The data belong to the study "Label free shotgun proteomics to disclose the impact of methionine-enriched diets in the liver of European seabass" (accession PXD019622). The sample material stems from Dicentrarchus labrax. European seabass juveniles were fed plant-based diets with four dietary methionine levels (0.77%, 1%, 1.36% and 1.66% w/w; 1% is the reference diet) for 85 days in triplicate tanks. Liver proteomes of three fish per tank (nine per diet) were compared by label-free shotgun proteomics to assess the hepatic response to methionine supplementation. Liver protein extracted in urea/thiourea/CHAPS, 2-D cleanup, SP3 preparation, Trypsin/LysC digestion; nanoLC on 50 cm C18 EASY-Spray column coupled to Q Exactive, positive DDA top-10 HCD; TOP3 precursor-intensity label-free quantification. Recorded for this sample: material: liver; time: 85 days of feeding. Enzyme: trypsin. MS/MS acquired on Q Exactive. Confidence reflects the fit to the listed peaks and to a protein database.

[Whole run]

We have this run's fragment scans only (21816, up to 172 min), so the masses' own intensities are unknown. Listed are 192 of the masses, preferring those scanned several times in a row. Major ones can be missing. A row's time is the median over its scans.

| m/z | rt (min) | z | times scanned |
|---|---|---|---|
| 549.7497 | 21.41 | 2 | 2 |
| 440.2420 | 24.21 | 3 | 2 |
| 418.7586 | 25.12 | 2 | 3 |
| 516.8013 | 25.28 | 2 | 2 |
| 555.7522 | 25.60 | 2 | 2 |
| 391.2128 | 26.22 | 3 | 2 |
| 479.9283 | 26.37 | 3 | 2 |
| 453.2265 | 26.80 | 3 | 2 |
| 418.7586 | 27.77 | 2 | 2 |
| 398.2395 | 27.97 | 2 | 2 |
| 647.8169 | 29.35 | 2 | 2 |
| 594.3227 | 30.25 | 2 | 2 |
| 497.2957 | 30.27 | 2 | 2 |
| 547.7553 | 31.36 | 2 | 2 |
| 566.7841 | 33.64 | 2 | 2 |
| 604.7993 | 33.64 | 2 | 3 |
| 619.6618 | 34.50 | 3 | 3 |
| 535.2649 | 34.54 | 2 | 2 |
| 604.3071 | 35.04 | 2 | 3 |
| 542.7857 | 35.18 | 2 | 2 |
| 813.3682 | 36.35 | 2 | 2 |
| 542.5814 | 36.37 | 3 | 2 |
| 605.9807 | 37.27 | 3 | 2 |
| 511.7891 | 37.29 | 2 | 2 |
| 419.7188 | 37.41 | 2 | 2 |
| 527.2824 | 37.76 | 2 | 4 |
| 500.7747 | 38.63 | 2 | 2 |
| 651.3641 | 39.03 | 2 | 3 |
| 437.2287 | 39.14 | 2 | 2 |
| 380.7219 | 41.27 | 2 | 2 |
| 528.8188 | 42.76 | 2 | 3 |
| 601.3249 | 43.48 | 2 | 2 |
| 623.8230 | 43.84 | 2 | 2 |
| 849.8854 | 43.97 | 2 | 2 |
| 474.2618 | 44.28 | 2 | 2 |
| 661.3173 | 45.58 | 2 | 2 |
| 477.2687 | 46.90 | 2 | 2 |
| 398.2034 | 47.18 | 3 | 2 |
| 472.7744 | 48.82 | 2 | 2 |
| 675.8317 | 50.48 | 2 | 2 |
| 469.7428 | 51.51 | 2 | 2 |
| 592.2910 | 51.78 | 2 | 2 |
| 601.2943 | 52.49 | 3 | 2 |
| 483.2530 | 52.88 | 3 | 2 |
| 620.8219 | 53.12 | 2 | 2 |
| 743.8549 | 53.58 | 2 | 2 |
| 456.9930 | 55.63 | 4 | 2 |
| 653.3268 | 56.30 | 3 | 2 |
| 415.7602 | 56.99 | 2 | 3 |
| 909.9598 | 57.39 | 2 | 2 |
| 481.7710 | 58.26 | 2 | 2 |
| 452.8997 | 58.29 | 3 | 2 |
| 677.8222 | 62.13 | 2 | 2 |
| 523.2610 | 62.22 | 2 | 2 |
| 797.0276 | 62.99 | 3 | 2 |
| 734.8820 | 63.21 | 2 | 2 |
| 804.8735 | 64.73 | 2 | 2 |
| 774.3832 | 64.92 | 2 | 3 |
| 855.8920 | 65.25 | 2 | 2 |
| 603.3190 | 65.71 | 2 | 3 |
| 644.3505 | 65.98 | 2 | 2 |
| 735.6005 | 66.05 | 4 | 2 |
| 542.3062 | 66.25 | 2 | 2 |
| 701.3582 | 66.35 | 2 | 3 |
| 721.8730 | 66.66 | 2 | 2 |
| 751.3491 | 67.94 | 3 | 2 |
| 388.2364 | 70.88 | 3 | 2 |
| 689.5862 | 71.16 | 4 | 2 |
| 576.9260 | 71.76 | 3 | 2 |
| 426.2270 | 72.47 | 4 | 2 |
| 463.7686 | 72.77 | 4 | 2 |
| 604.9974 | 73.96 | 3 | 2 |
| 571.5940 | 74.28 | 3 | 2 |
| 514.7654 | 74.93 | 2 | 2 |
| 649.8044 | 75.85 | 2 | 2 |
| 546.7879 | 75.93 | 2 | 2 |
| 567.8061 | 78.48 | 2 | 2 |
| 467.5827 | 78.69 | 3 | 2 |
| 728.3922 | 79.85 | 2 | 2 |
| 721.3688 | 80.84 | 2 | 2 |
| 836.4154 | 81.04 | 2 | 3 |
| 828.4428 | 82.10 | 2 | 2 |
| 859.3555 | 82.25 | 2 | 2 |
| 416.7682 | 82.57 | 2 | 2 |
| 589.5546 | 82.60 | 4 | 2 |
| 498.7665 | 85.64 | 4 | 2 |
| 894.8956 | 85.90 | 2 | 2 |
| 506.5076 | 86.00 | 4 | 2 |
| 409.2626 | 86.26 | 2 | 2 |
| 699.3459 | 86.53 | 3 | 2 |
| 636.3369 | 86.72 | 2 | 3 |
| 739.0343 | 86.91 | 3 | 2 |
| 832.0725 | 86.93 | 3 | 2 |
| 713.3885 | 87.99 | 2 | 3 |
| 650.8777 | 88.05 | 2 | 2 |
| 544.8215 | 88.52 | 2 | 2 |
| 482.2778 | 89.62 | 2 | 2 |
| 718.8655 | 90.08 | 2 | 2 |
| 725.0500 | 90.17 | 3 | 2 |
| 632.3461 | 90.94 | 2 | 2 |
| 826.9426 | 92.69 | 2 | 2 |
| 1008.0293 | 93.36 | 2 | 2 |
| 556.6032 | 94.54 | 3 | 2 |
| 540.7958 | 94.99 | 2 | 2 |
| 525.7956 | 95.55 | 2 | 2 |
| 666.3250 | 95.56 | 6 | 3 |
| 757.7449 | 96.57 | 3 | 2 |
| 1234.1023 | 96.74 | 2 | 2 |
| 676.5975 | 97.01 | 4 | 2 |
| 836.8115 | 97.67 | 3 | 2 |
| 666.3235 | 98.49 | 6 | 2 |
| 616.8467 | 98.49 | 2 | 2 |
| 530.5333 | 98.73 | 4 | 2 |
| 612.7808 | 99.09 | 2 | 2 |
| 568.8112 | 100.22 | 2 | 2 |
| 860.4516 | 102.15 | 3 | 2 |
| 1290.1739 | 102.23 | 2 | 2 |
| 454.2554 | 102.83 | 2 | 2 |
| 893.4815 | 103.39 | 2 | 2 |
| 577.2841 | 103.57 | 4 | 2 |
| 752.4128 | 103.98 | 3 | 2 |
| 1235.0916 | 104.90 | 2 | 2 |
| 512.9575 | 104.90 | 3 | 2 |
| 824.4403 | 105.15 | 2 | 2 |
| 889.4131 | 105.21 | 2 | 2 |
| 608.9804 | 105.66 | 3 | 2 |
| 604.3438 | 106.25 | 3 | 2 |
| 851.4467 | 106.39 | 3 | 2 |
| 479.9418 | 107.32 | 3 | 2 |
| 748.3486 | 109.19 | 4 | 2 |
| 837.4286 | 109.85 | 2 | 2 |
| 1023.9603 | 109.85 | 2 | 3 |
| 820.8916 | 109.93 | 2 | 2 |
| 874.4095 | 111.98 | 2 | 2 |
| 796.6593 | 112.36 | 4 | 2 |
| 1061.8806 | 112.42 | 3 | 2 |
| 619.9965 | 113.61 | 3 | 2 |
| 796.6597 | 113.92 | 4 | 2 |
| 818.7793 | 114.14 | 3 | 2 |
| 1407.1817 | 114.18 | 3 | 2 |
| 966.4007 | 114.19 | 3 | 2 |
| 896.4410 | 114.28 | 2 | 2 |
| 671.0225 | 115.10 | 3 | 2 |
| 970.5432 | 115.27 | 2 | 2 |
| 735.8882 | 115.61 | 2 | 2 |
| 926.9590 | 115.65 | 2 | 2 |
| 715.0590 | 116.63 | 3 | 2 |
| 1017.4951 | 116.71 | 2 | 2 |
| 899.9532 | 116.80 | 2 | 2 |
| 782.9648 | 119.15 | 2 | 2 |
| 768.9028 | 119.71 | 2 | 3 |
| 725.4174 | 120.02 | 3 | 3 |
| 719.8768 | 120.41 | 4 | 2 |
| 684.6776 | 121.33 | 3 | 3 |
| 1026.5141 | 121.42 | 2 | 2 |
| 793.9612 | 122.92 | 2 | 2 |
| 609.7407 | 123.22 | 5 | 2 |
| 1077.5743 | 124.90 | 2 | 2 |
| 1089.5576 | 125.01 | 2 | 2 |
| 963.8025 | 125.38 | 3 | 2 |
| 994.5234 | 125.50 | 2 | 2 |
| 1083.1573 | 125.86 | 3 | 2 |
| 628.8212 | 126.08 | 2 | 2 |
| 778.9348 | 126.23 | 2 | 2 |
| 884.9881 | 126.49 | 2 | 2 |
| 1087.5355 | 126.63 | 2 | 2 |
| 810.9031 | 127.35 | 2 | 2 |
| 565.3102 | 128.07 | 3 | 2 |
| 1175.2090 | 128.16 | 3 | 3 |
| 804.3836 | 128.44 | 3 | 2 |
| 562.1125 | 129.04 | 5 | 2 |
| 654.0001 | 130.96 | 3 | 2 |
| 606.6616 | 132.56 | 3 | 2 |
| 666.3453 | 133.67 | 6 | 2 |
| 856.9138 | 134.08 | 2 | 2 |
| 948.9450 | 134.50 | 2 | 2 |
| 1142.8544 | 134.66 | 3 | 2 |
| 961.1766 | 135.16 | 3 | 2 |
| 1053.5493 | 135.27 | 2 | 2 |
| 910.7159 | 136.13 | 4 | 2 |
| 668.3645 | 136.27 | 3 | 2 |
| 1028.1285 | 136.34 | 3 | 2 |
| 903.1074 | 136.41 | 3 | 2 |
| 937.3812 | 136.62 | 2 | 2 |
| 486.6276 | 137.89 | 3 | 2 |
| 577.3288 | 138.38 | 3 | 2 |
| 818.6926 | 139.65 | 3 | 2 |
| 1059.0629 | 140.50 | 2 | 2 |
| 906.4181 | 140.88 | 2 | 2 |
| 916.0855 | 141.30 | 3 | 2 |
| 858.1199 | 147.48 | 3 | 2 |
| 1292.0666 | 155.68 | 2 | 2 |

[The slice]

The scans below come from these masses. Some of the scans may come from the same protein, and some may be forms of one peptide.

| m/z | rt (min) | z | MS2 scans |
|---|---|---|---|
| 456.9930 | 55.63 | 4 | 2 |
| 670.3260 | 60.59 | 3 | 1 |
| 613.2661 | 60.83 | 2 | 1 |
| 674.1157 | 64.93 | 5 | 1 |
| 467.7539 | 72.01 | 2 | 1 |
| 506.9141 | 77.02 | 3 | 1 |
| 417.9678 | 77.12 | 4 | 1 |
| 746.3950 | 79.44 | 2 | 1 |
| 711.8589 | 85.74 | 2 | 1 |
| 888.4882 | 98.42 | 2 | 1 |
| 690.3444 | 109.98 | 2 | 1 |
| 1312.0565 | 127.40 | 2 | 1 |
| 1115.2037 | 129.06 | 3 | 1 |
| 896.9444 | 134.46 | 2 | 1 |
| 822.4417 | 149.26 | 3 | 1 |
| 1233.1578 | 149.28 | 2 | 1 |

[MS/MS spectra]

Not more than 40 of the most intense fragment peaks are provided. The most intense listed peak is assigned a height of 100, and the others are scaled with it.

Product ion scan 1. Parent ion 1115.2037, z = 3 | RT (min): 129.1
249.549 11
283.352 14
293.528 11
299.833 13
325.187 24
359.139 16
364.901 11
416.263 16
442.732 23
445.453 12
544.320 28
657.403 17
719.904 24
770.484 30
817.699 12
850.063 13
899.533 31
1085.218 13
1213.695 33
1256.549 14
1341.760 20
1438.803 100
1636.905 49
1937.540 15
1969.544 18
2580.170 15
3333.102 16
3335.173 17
Likeliest peptide: LQDGDLGPNTGGMGAYC[+57.0215]PTPQVSQELLQQIR
Posterior probability: 90%
Assigned peaks: 416.263: y3+, 544.320: y4+, 657.403: y5+, 770.484: y6+, 899.533: y7+, 1213.695: y10+, 1341.760: y11+, 1438.803: y12+, 719.904: y12++, 1636.905: y14+, 1256.549: b13+, 325.187: PQV internal, 359.139: C[+57.0215]PT internal

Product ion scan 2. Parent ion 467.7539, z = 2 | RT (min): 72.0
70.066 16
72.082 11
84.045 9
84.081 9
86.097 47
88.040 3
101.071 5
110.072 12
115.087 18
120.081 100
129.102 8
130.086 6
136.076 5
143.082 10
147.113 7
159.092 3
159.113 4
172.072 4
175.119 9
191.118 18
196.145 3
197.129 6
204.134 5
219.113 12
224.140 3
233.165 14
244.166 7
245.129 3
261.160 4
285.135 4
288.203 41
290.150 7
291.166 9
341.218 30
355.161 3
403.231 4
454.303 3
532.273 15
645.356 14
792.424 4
Likeliest peptide: AAFLEDIR
Posterior probability: 99%
Assigned peaks: 175.119: y1+, 288.203: y2+, 645.356: y5+, 792.424: y6+, 143.082: b2+, 290.150: b3+, 403.231: b4+, 532.273: b5+, 115.087: a2+, 191.118: AF-CO internal, 219.113: AF internal, 233.165: FL-CO internal, 261.160: FL internal, 84.045: E-H2O immonium, 86.097: L/I immonium, 88.040: D immonium, 120.081: F immonium

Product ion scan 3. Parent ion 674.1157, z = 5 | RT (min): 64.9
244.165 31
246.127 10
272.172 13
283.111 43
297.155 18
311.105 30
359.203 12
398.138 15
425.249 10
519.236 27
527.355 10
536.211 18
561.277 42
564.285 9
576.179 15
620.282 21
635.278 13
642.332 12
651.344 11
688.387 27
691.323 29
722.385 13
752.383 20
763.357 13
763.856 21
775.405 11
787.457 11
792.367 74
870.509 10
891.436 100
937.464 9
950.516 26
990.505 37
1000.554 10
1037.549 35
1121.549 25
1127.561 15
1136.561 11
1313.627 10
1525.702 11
Likeliest peptide: QVSKPQAPDATHFSWC[+57.0215]PDGEHVVTATC[+57.0215]SPR at M+1
Posterior probability: 90%
Assigned peaks: 272.172: y2+, 359.203: y3+, 519.236: y4+, 620.282: y5+, 691.323: y6+, 792.367: y7+, 891.436: y8+, 990.505: y9+, 1127.561: y10+, 564.285: y10++, 1313.627: y12+, 1525.702: y14+, 763.357: y14++, 297.155: b3-H2O+, 425.249: b4-H2O+, 651.344: b6-NH3+, 722.385: b7-NH3+, 536.211: PDGEH internal, 635.278: PDGEHV internal, 763.856: y14++ 13C

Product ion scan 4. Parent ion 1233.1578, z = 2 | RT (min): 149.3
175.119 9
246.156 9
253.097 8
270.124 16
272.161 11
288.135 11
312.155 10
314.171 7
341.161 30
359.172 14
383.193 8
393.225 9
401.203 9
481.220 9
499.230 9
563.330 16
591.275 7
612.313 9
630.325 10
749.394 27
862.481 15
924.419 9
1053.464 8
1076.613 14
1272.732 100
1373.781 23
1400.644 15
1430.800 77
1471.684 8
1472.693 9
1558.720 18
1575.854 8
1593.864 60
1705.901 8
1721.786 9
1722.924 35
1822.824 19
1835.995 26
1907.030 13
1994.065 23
Likeliest peptide: WTAISALEYGTPVTLIGEAVFAR
Posterior probability: 99%
Assigned peaks: 175.119: y1+, 246.156: y2+, 393.225: y3+, 563.330: y5+, 749.394: y7+, 862.481: y8+, 1076.613: y10+, 1272.732: y12+, 1373.781: y13+, 1430.800: y14+, 1593.864: y15+, 1722.924: y16+, 1835.995: y17+, 1907.030: y18+, 1994.065: y19+, 288.135: b2+, 359.172: b3+, 630.325: b6+, 1575.854: y15-H2O+, 270.124: b2-H2O+, 341.161: b3-H2O+, 612.313: b6-H2O+, 272.161: AIS internal, 314.171: ALE internal, 401.203: SALE internal

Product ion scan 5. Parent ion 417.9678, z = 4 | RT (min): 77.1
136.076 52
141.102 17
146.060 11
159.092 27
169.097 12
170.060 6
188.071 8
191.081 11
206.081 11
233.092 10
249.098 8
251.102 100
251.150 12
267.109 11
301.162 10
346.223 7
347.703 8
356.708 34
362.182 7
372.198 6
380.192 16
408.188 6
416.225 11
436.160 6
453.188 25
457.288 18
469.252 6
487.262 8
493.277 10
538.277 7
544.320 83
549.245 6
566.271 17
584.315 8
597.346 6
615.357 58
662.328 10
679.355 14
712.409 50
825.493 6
Likeliest peptide: DYWEHLLPASGRPK
Posterior probability: 90%
Assigned peaks: 457.288: y4+, 544.320: y5+, 615.357: y6+, 712.409: y7+, 356.708: y7++, 825.493: y8+, 597.346: y6-H2O+, 347.703: y7-H2O++, 251.102: a2+, 141.102: PA-CO internal, 169.097: PA internal, 249.098: EH-H2O internal, 251.150: HL internal, 267.109: EH internal, 301.162: SGR internal, 362.182: EHL-H2O internal, 372.198: ASGR internal, 380.192: EHL internal, 453.188: WEH internal, 469.252: PASGR internal, 493.277: EHLL internal, 566.271: WEHL internal, 136.076: Y immonium, 159.092: W immonium

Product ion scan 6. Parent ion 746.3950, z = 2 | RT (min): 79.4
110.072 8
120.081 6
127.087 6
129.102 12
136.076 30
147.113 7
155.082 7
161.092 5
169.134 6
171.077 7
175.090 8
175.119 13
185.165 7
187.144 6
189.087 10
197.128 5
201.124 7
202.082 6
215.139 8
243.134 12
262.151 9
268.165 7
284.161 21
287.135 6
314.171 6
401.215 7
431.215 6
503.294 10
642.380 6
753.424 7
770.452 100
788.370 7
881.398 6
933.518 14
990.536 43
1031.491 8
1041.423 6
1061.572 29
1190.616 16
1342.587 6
Likeliest peptide: STIEAGYPGILQSR
Posterior probability: 99%
Assigned peaks: 175.119: y1+, 262.151: y2+, 503.294: y4+, 770.452: y7+, 933.518: y8+, 990.536: y9+, 1061.572: y10+, 1190.616: y11+, 189.087: b2+, 431.215: b4+, 753.424: y7-NH3+, 171.077: b2-H2O+, 284.161: b3-H2O+, 161.092: a2+, 127.087: PG-CO internal, 155.082: PG internal, 187.144: TI-CO internal, 197.128: TI-H2O internal, 215.139: TI internal, 243.134: IE internal, 268.165: PGI internal, 314.171: IEA internal, 136.076: Y immonium

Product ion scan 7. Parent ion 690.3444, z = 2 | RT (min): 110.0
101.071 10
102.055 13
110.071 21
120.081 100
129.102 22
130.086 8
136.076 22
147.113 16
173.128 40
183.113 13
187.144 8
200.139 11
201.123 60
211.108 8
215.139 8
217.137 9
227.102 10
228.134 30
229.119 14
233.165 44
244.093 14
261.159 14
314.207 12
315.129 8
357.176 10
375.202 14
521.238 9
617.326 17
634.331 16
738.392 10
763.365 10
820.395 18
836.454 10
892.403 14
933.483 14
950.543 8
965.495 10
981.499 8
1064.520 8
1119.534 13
Likeliest peptide: FLNLEELNEMK
Posterior probability: 99%
Assigned peaks: 147.113: y1+, 521.238: y4+, 763.365: y6+, 892.403: y7+, 1119.534: y9+, 261.159: b2+, 375.202: b3+, 617.326: b5+, 129.102: y1-H2O+, 130.086: y1-NH3+, 233.165: a2+, 357.176: NLE internal, 102.055: E immonium, 120.081: F immonium

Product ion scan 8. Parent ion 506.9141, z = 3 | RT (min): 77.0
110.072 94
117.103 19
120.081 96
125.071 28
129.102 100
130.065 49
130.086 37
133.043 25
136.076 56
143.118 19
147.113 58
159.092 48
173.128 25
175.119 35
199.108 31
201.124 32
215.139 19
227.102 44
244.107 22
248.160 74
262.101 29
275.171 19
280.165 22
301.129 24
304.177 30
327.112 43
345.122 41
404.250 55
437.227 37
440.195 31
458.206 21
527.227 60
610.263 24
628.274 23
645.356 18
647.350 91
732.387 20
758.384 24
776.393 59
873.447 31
Likeliest peptide: C[+57.0215]PSLSTPEGWGVTK
Posterior probability: 99%
Assigned peaks: 147.113: y1+, 248.160: y2+, 404.250: y4+, 647.350: y6+, 776.393: y7+, 873.447: y8+, 437.227: y8++, 345.122: b3+, 458.206: b4+, 129.102: y1-H2O+, 130.086: y1-NH3+, 758.384: y7-H2O+, 327.112: b3-H2O+, 440.195: b4-H2O+, 527.227: b5-H2O+, 628.274: b6-H2O+, 133.043: a1+, 173.128: SL-CO internal, 199.108: TP internal, 201.124: SL internal, 227.102: PE internal, 244.107: GW internal, 301.129: GWG internal, 159.092: W immonium

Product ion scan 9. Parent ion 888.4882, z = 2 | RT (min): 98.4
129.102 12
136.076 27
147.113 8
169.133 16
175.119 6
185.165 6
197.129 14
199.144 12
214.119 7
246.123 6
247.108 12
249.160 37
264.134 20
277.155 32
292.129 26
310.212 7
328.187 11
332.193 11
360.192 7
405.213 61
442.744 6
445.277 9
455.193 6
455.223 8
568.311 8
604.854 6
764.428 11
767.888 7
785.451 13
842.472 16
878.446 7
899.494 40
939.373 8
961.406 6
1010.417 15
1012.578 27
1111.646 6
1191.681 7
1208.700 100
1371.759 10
Likeliest peptide: LYQYPVLGGPTAALANK
Posterior probability: 99%
Assigned peaks: 147.113: y1+, 332.193: y3+, 445.277: y4+, 785.451: y8+, 842.472: y9+, 899.494: y10+, 1012.578: y11+, 1111.646: y12+, 1208.700: y13+, 604.854: y13++, 1371.759: y14+, 277.155: b2+, 405.213: b3+, 129.102: y1-H2O+, 1191.681: y13-NH3+, 249.160: a2+, 169.133: PV-CO internal, 197.129: PV internal, 264.134: YQ-CO internal, 292.129: YQ internal, 310.212: PVL internal, 360.192: YPV internal, 455.193: YQY internal, 136.076: Y immonium

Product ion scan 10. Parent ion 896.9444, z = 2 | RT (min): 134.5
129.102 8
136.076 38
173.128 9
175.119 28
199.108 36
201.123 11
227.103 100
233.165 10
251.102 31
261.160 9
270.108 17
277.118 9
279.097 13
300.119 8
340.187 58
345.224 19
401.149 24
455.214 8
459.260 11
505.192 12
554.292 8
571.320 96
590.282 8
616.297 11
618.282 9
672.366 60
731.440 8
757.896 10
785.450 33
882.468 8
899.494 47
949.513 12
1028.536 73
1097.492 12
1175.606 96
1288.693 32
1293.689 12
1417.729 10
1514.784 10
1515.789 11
Likeliest peptide: DYPELFENLTPEAVR
Posterior probability: 99%
Assigned peaks: 175.119: y1+, 345.224: y3+, 571.320: y5+, 672.366: y6+, 785.450: y7+, 899.494: y8+, 1028.536: y9+, 1175.606: y10+, 1288.693: y11+, 1417.729: y12+, 1514.784: y13+, 757.896: y13++, 279.097: b2+, 505.192: b4+, 618.282: b5+, 554.292: y5-NH3+, 882.468: y8-NH3+, 251.102: a2+, 590.282: a5+, 199.108: TP internal, 227.103: PE internal, 233.165: LF-CO internal, 261.160: LF internal, 277.118: FE internal, 340.187: PEL internal, 616.297: PELFE internal, 136.076: Y immonium, 1515.789: y13+ 13C

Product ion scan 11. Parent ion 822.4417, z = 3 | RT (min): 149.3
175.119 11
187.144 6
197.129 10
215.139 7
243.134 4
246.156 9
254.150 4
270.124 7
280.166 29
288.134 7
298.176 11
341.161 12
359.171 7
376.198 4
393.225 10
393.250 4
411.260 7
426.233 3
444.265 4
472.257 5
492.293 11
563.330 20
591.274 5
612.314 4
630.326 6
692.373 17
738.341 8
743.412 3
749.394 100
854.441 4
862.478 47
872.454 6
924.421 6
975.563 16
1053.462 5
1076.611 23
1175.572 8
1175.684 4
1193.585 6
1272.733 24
Same neutral mass as scan 4, in a different charge state and at about the same time. The peaks in common include scan 4's y1+, y2+, y3+, y5+, y7+, y8+, y10+ and y12+.
Likeliest peptide: WTAISALEYGTPVTLIGEAVFAR
Posterior probability: 99%
Assigned peaks: 175.119: y1+, 246.156: y2+, 393.225: y3+, 492.293: y4+, 563.330: y5+, 692.373: y6+, 749.394: y7+, 862.478: y8+, 975.563: y9+, 1076.611: y10+, 1175.684: y11+, 1272.733: y12+, 288.134: b2+, 359.171: b3+, 472.257: b4+, 630.326: b6+, 743.412: b7+, 872.454: b8+, 1193.585: b11+, 376.198: y3-NH3+, 270.124: b2-H2O+, 341.161: b3-H2O+, 612.314: b6-H2O+, 854.441: b8-H2O+, 1175.572: b11-H2O+, 444.265: a4+, 187.144: TL-CO internal, 197.129: PV internal, 215.139: TL internal, 243.134: LE internal, 280.166: TPV-H2O internal, 298.176: TPV internal, 411.260: PVTL internal
Probably co-isolated: ESLAEITYSASFLEWFSEEAR (3+, m/z 822.39): 591.274: y5+, 738.341: y6+, 924.421: y7+, 1053.462: y8+

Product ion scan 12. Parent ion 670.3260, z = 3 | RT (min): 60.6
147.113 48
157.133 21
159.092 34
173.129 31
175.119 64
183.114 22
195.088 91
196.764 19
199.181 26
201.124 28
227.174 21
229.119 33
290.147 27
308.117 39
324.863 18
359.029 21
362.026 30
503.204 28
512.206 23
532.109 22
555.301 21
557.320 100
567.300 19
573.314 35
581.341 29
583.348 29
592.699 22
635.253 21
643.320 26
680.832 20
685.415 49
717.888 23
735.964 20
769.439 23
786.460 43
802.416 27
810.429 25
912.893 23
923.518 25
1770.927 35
Likeliest peptide: HGMWGAGLEM[+15.9949]HTKPWVR
Posterior probability: 90%
Assigned peaks: 175.119: y1+, 557.320: y4+, 685.415: y5+, 786.460: y6+, 923.518: y7+, 195.088: b2+, 512.206: b4+, 769.439: y6-NH3+, 308.117: b3-H2O+, 159.092: W immonium

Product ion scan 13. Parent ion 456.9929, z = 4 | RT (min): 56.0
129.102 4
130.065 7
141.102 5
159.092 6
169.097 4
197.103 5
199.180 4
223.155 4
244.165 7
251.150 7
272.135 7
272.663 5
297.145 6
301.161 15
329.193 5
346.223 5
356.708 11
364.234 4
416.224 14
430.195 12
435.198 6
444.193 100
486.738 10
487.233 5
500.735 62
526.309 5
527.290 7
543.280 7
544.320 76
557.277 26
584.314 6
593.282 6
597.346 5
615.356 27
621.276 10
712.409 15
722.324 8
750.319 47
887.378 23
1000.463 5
Compared with scan 5, the neutral mass is about 156.10 Da heavier. Recurring here: that scan's y5+, y6+, y7+ and y7++.
Likeliest peptide: RDYWEHLLPASGRPK
Posterior probability: 99%
Assigned peaks: 244.165: y2+, 544.320: y5+, 272.663: y5++, 615.356: y6+, 712.409: y7+, 356.708: y7++, 272.135: b2+, 435.198: b3+, 621.276: b4+, 750.319: b5+, 887.378: b6+, 444.193: b6++, 1000.463: b7+, 500.735: b7++, 557.277: b8++, 129.102: y1-H2O+, 526.309: y5-H2O+, 527.290: y5-NH3+, 597.346: y6-H2O+, 593.282: a4+, 722.324: a5+, 141.102: PA-CO internal, 169.097: PA internal, 223.155: HL-CO internal, 251.150: HL internal, 301.161: SGR internal, 364.234: HLL internal, 159.092: W immonium

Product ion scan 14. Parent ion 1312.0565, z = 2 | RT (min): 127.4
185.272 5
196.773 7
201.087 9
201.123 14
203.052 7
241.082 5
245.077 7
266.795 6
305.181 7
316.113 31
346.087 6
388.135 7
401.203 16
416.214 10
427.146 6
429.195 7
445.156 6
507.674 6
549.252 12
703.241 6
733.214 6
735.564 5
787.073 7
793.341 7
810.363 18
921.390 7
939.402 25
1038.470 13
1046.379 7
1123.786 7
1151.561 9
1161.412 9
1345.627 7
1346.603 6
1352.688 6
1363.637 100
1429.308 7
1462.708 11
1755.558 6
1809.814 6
Likeliest peptide: AEDIEEEDDDVPDLVENFDEASK
Posterior probability: 99%
Assigned peaks: 305.181: y3+, 549.252: y5+, 810.363: y7+, 939.402: y8+, 1038.470: y9+, 1151.561: y10+, 1363.637: y12+, 1462.708: y13+, 201.087: b2+, 316.113: b3+, 429.195: b4+, 1046.379: b9+, 1161.412: b10+, 416.214: y4-H2O+, 793.341: y7-NH3+, 921.390: y8-H2O+, 1345.627: y12-H2O+, 1346.603: y12-NH3+, 401.203: a4+, 245.077: ED internal, 346.087: DDD internal, 388.135: EEE internal, 445.156: DDDV internal

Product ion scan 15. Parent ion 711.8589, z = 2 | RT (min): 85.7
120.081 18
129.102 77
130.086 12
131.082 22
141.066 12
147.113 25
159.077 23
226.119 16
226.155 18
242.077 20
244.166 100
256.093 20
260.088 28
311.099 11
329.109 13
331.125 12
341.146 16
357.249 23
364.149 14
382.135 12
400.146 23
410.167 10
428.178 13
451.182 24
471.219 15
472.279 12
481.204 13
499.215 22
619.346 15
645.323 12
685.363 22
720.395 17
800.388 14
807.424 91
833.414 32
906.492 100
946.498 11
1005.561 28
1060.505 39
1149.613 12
Likeliest peptide: ASDGSVVSTFDLPK
Posterior probability: 99%
Assigned peaks: 147.113: y1+, 244.166: y2+, 357.249: y3+, 472.279: y4+, 619.346: y5+, 720.395: y6+, 807.424: y7+, 906.492: y8+, 1005.561: y9+, 1149.613: y11+, 159.077: b2+, 331.125: b4+, 129.102: y1-H2O+, 130.086: y1-NH3+, 226.155: y2-H2O+, 141.066: b2-H2O+, 256.093: b3-H2O+, 400.146: b5-H2O+, 499.215: b6-H2O+, 131.082: a2+, 242.077: SDG-H2O internal, 260.088: SDG internal, 364.149: TFD internal, 451.182: STFD internal, 120.081: F immonium
Probably co-isolated: RDFTLAELKPYDGLENPR (3+, m/z 712.04): 685.363: y6+, 800.388: y7+, 833.414: b7+, 946.498: b8+, 1060.505: y9+

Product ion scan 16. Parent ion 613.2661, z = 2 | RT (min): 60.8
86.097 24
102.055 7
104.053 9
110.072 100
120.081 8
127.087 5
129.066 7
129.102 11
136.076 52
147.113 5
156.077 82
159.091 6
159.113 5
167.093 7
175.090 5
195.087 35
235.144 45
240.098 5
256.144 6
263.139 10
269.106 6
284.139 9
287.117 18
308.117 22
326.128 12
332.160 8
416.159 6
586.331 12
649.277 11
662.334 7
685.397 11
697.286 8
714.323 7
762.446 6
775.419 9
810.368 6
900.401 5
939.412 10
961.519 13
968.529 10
Likeliest peptide: HGMWGAGLEMH
Posterior probability: 99%
Assigned peaks: 156.077: y1+, 287.117: y2+, 416.159: y3+, 714.323: y7+, 900.401: y8+, 195.087: b2+, 326.128: b3+, 697.286: b7+, 810.368: b8+, 939.412: b9+, 269.106: y2-H2O+, 308.117: b3-H2O+, 167.093: a2+, 129.066: GA internal, 86.097: L/I immonium, 102.055: E immonium, 104.053: M immonium, 110.072: H immonium, 159.091: W immonium

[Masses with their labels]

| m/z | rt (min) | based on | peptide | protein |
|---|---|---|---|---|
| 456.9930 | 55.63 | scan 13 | RDYWEHLLPASGRPK | Hcy-binding domain-containing protein (A0A8C4IDY6) |
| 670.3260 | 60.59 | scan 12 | HGMWGAGLEM[+15.9949]HTKPWVR | Hcy-binding domain-containing protein (A0A8C4IDY6) |
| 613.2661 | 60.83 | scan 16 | HGMWGAGLEMH | Hcy-binding domain-containing protein (A0A8C4IDY6) |
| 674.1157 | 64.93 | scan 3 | QVSKPQAPDATHFSWC[+57.0215]PDGEHVVTATC[+57.0215]SPR at M+1 | eif2a |
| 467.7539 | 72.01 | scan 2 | AAFLEDIR | 6PGDH |
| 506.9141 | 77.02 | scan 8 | C[+57.0215]PSLSTPEGWGVTK | Hcy-binding domain-containing protein (A0A8C4IDY6) |
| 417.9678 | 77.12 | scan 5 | DYWEHLLPASGRPK | Hcy-binding domain-containing protein (A0A8C4IDY6) |
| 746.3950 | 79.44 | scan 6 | STIEAGYPGILQSR | rlbp1b |
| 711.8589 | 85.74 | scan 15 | ASDGSVVSTFDLPK | eif2a |
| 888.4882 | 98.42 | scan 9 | LYQYPVLGGPTAALANK | eif2a |
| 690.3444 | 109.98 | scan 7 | FLNLEELNEMK | Endoplasmic reticulum lectin (A0A8C4DPX9) |
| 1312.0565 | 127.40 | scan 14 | AEDIEEEDDDVPDLVENFDEASK | btf3l4 |
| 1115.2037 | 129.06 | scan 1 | LQDGDLGPNTGGMGAYC[+57.0215]PTPQVSQELLQQIR | Trifunctional purine biosynthetic protein adenosine-3 (A0A8C4GQ34) |
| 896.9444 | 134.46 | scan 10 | DYPELFENLTPEAVR | rlbp1b |
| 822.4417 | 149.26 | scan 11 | WTAISALEYGTPVTLIGEAVFAR | 6PGDH |
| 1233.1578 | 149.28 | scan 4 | WTAISALEYGTPVTLIGEAVFAR | 6PGDH |

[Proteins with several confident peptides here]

- Scans 2, 4 and 11: 2 peptides of phosphogluconate dehydrogenase (NADP(+)-dependent, decarboxylating) (6PGDH, A0A0A0N1W7). These scans cover residues 48-70 and 99-106 of its 136 residues.
- Scans 3, 9 and 15: 3 peptides of Eukaryotic translation initiation factor 2A (eif2a, A0A8C4GH77). These scans cover residues 63-76, 199-215 and 350-379 of its 845 residues.
- Scans 5, 8, 12, 13 and 16: 5 peptides of Hcy-binding domain-containing protein (A0A8C4IDY6). These scans cover residues 321-337 and 342-370 of its 401 residues.
- Scans 6 and 10: 2 peptides of Retinaldehyde binding protein 1b (rlbp1b, A0A8C4GFL1). These scans cover residues 123-151 of its 311 residues.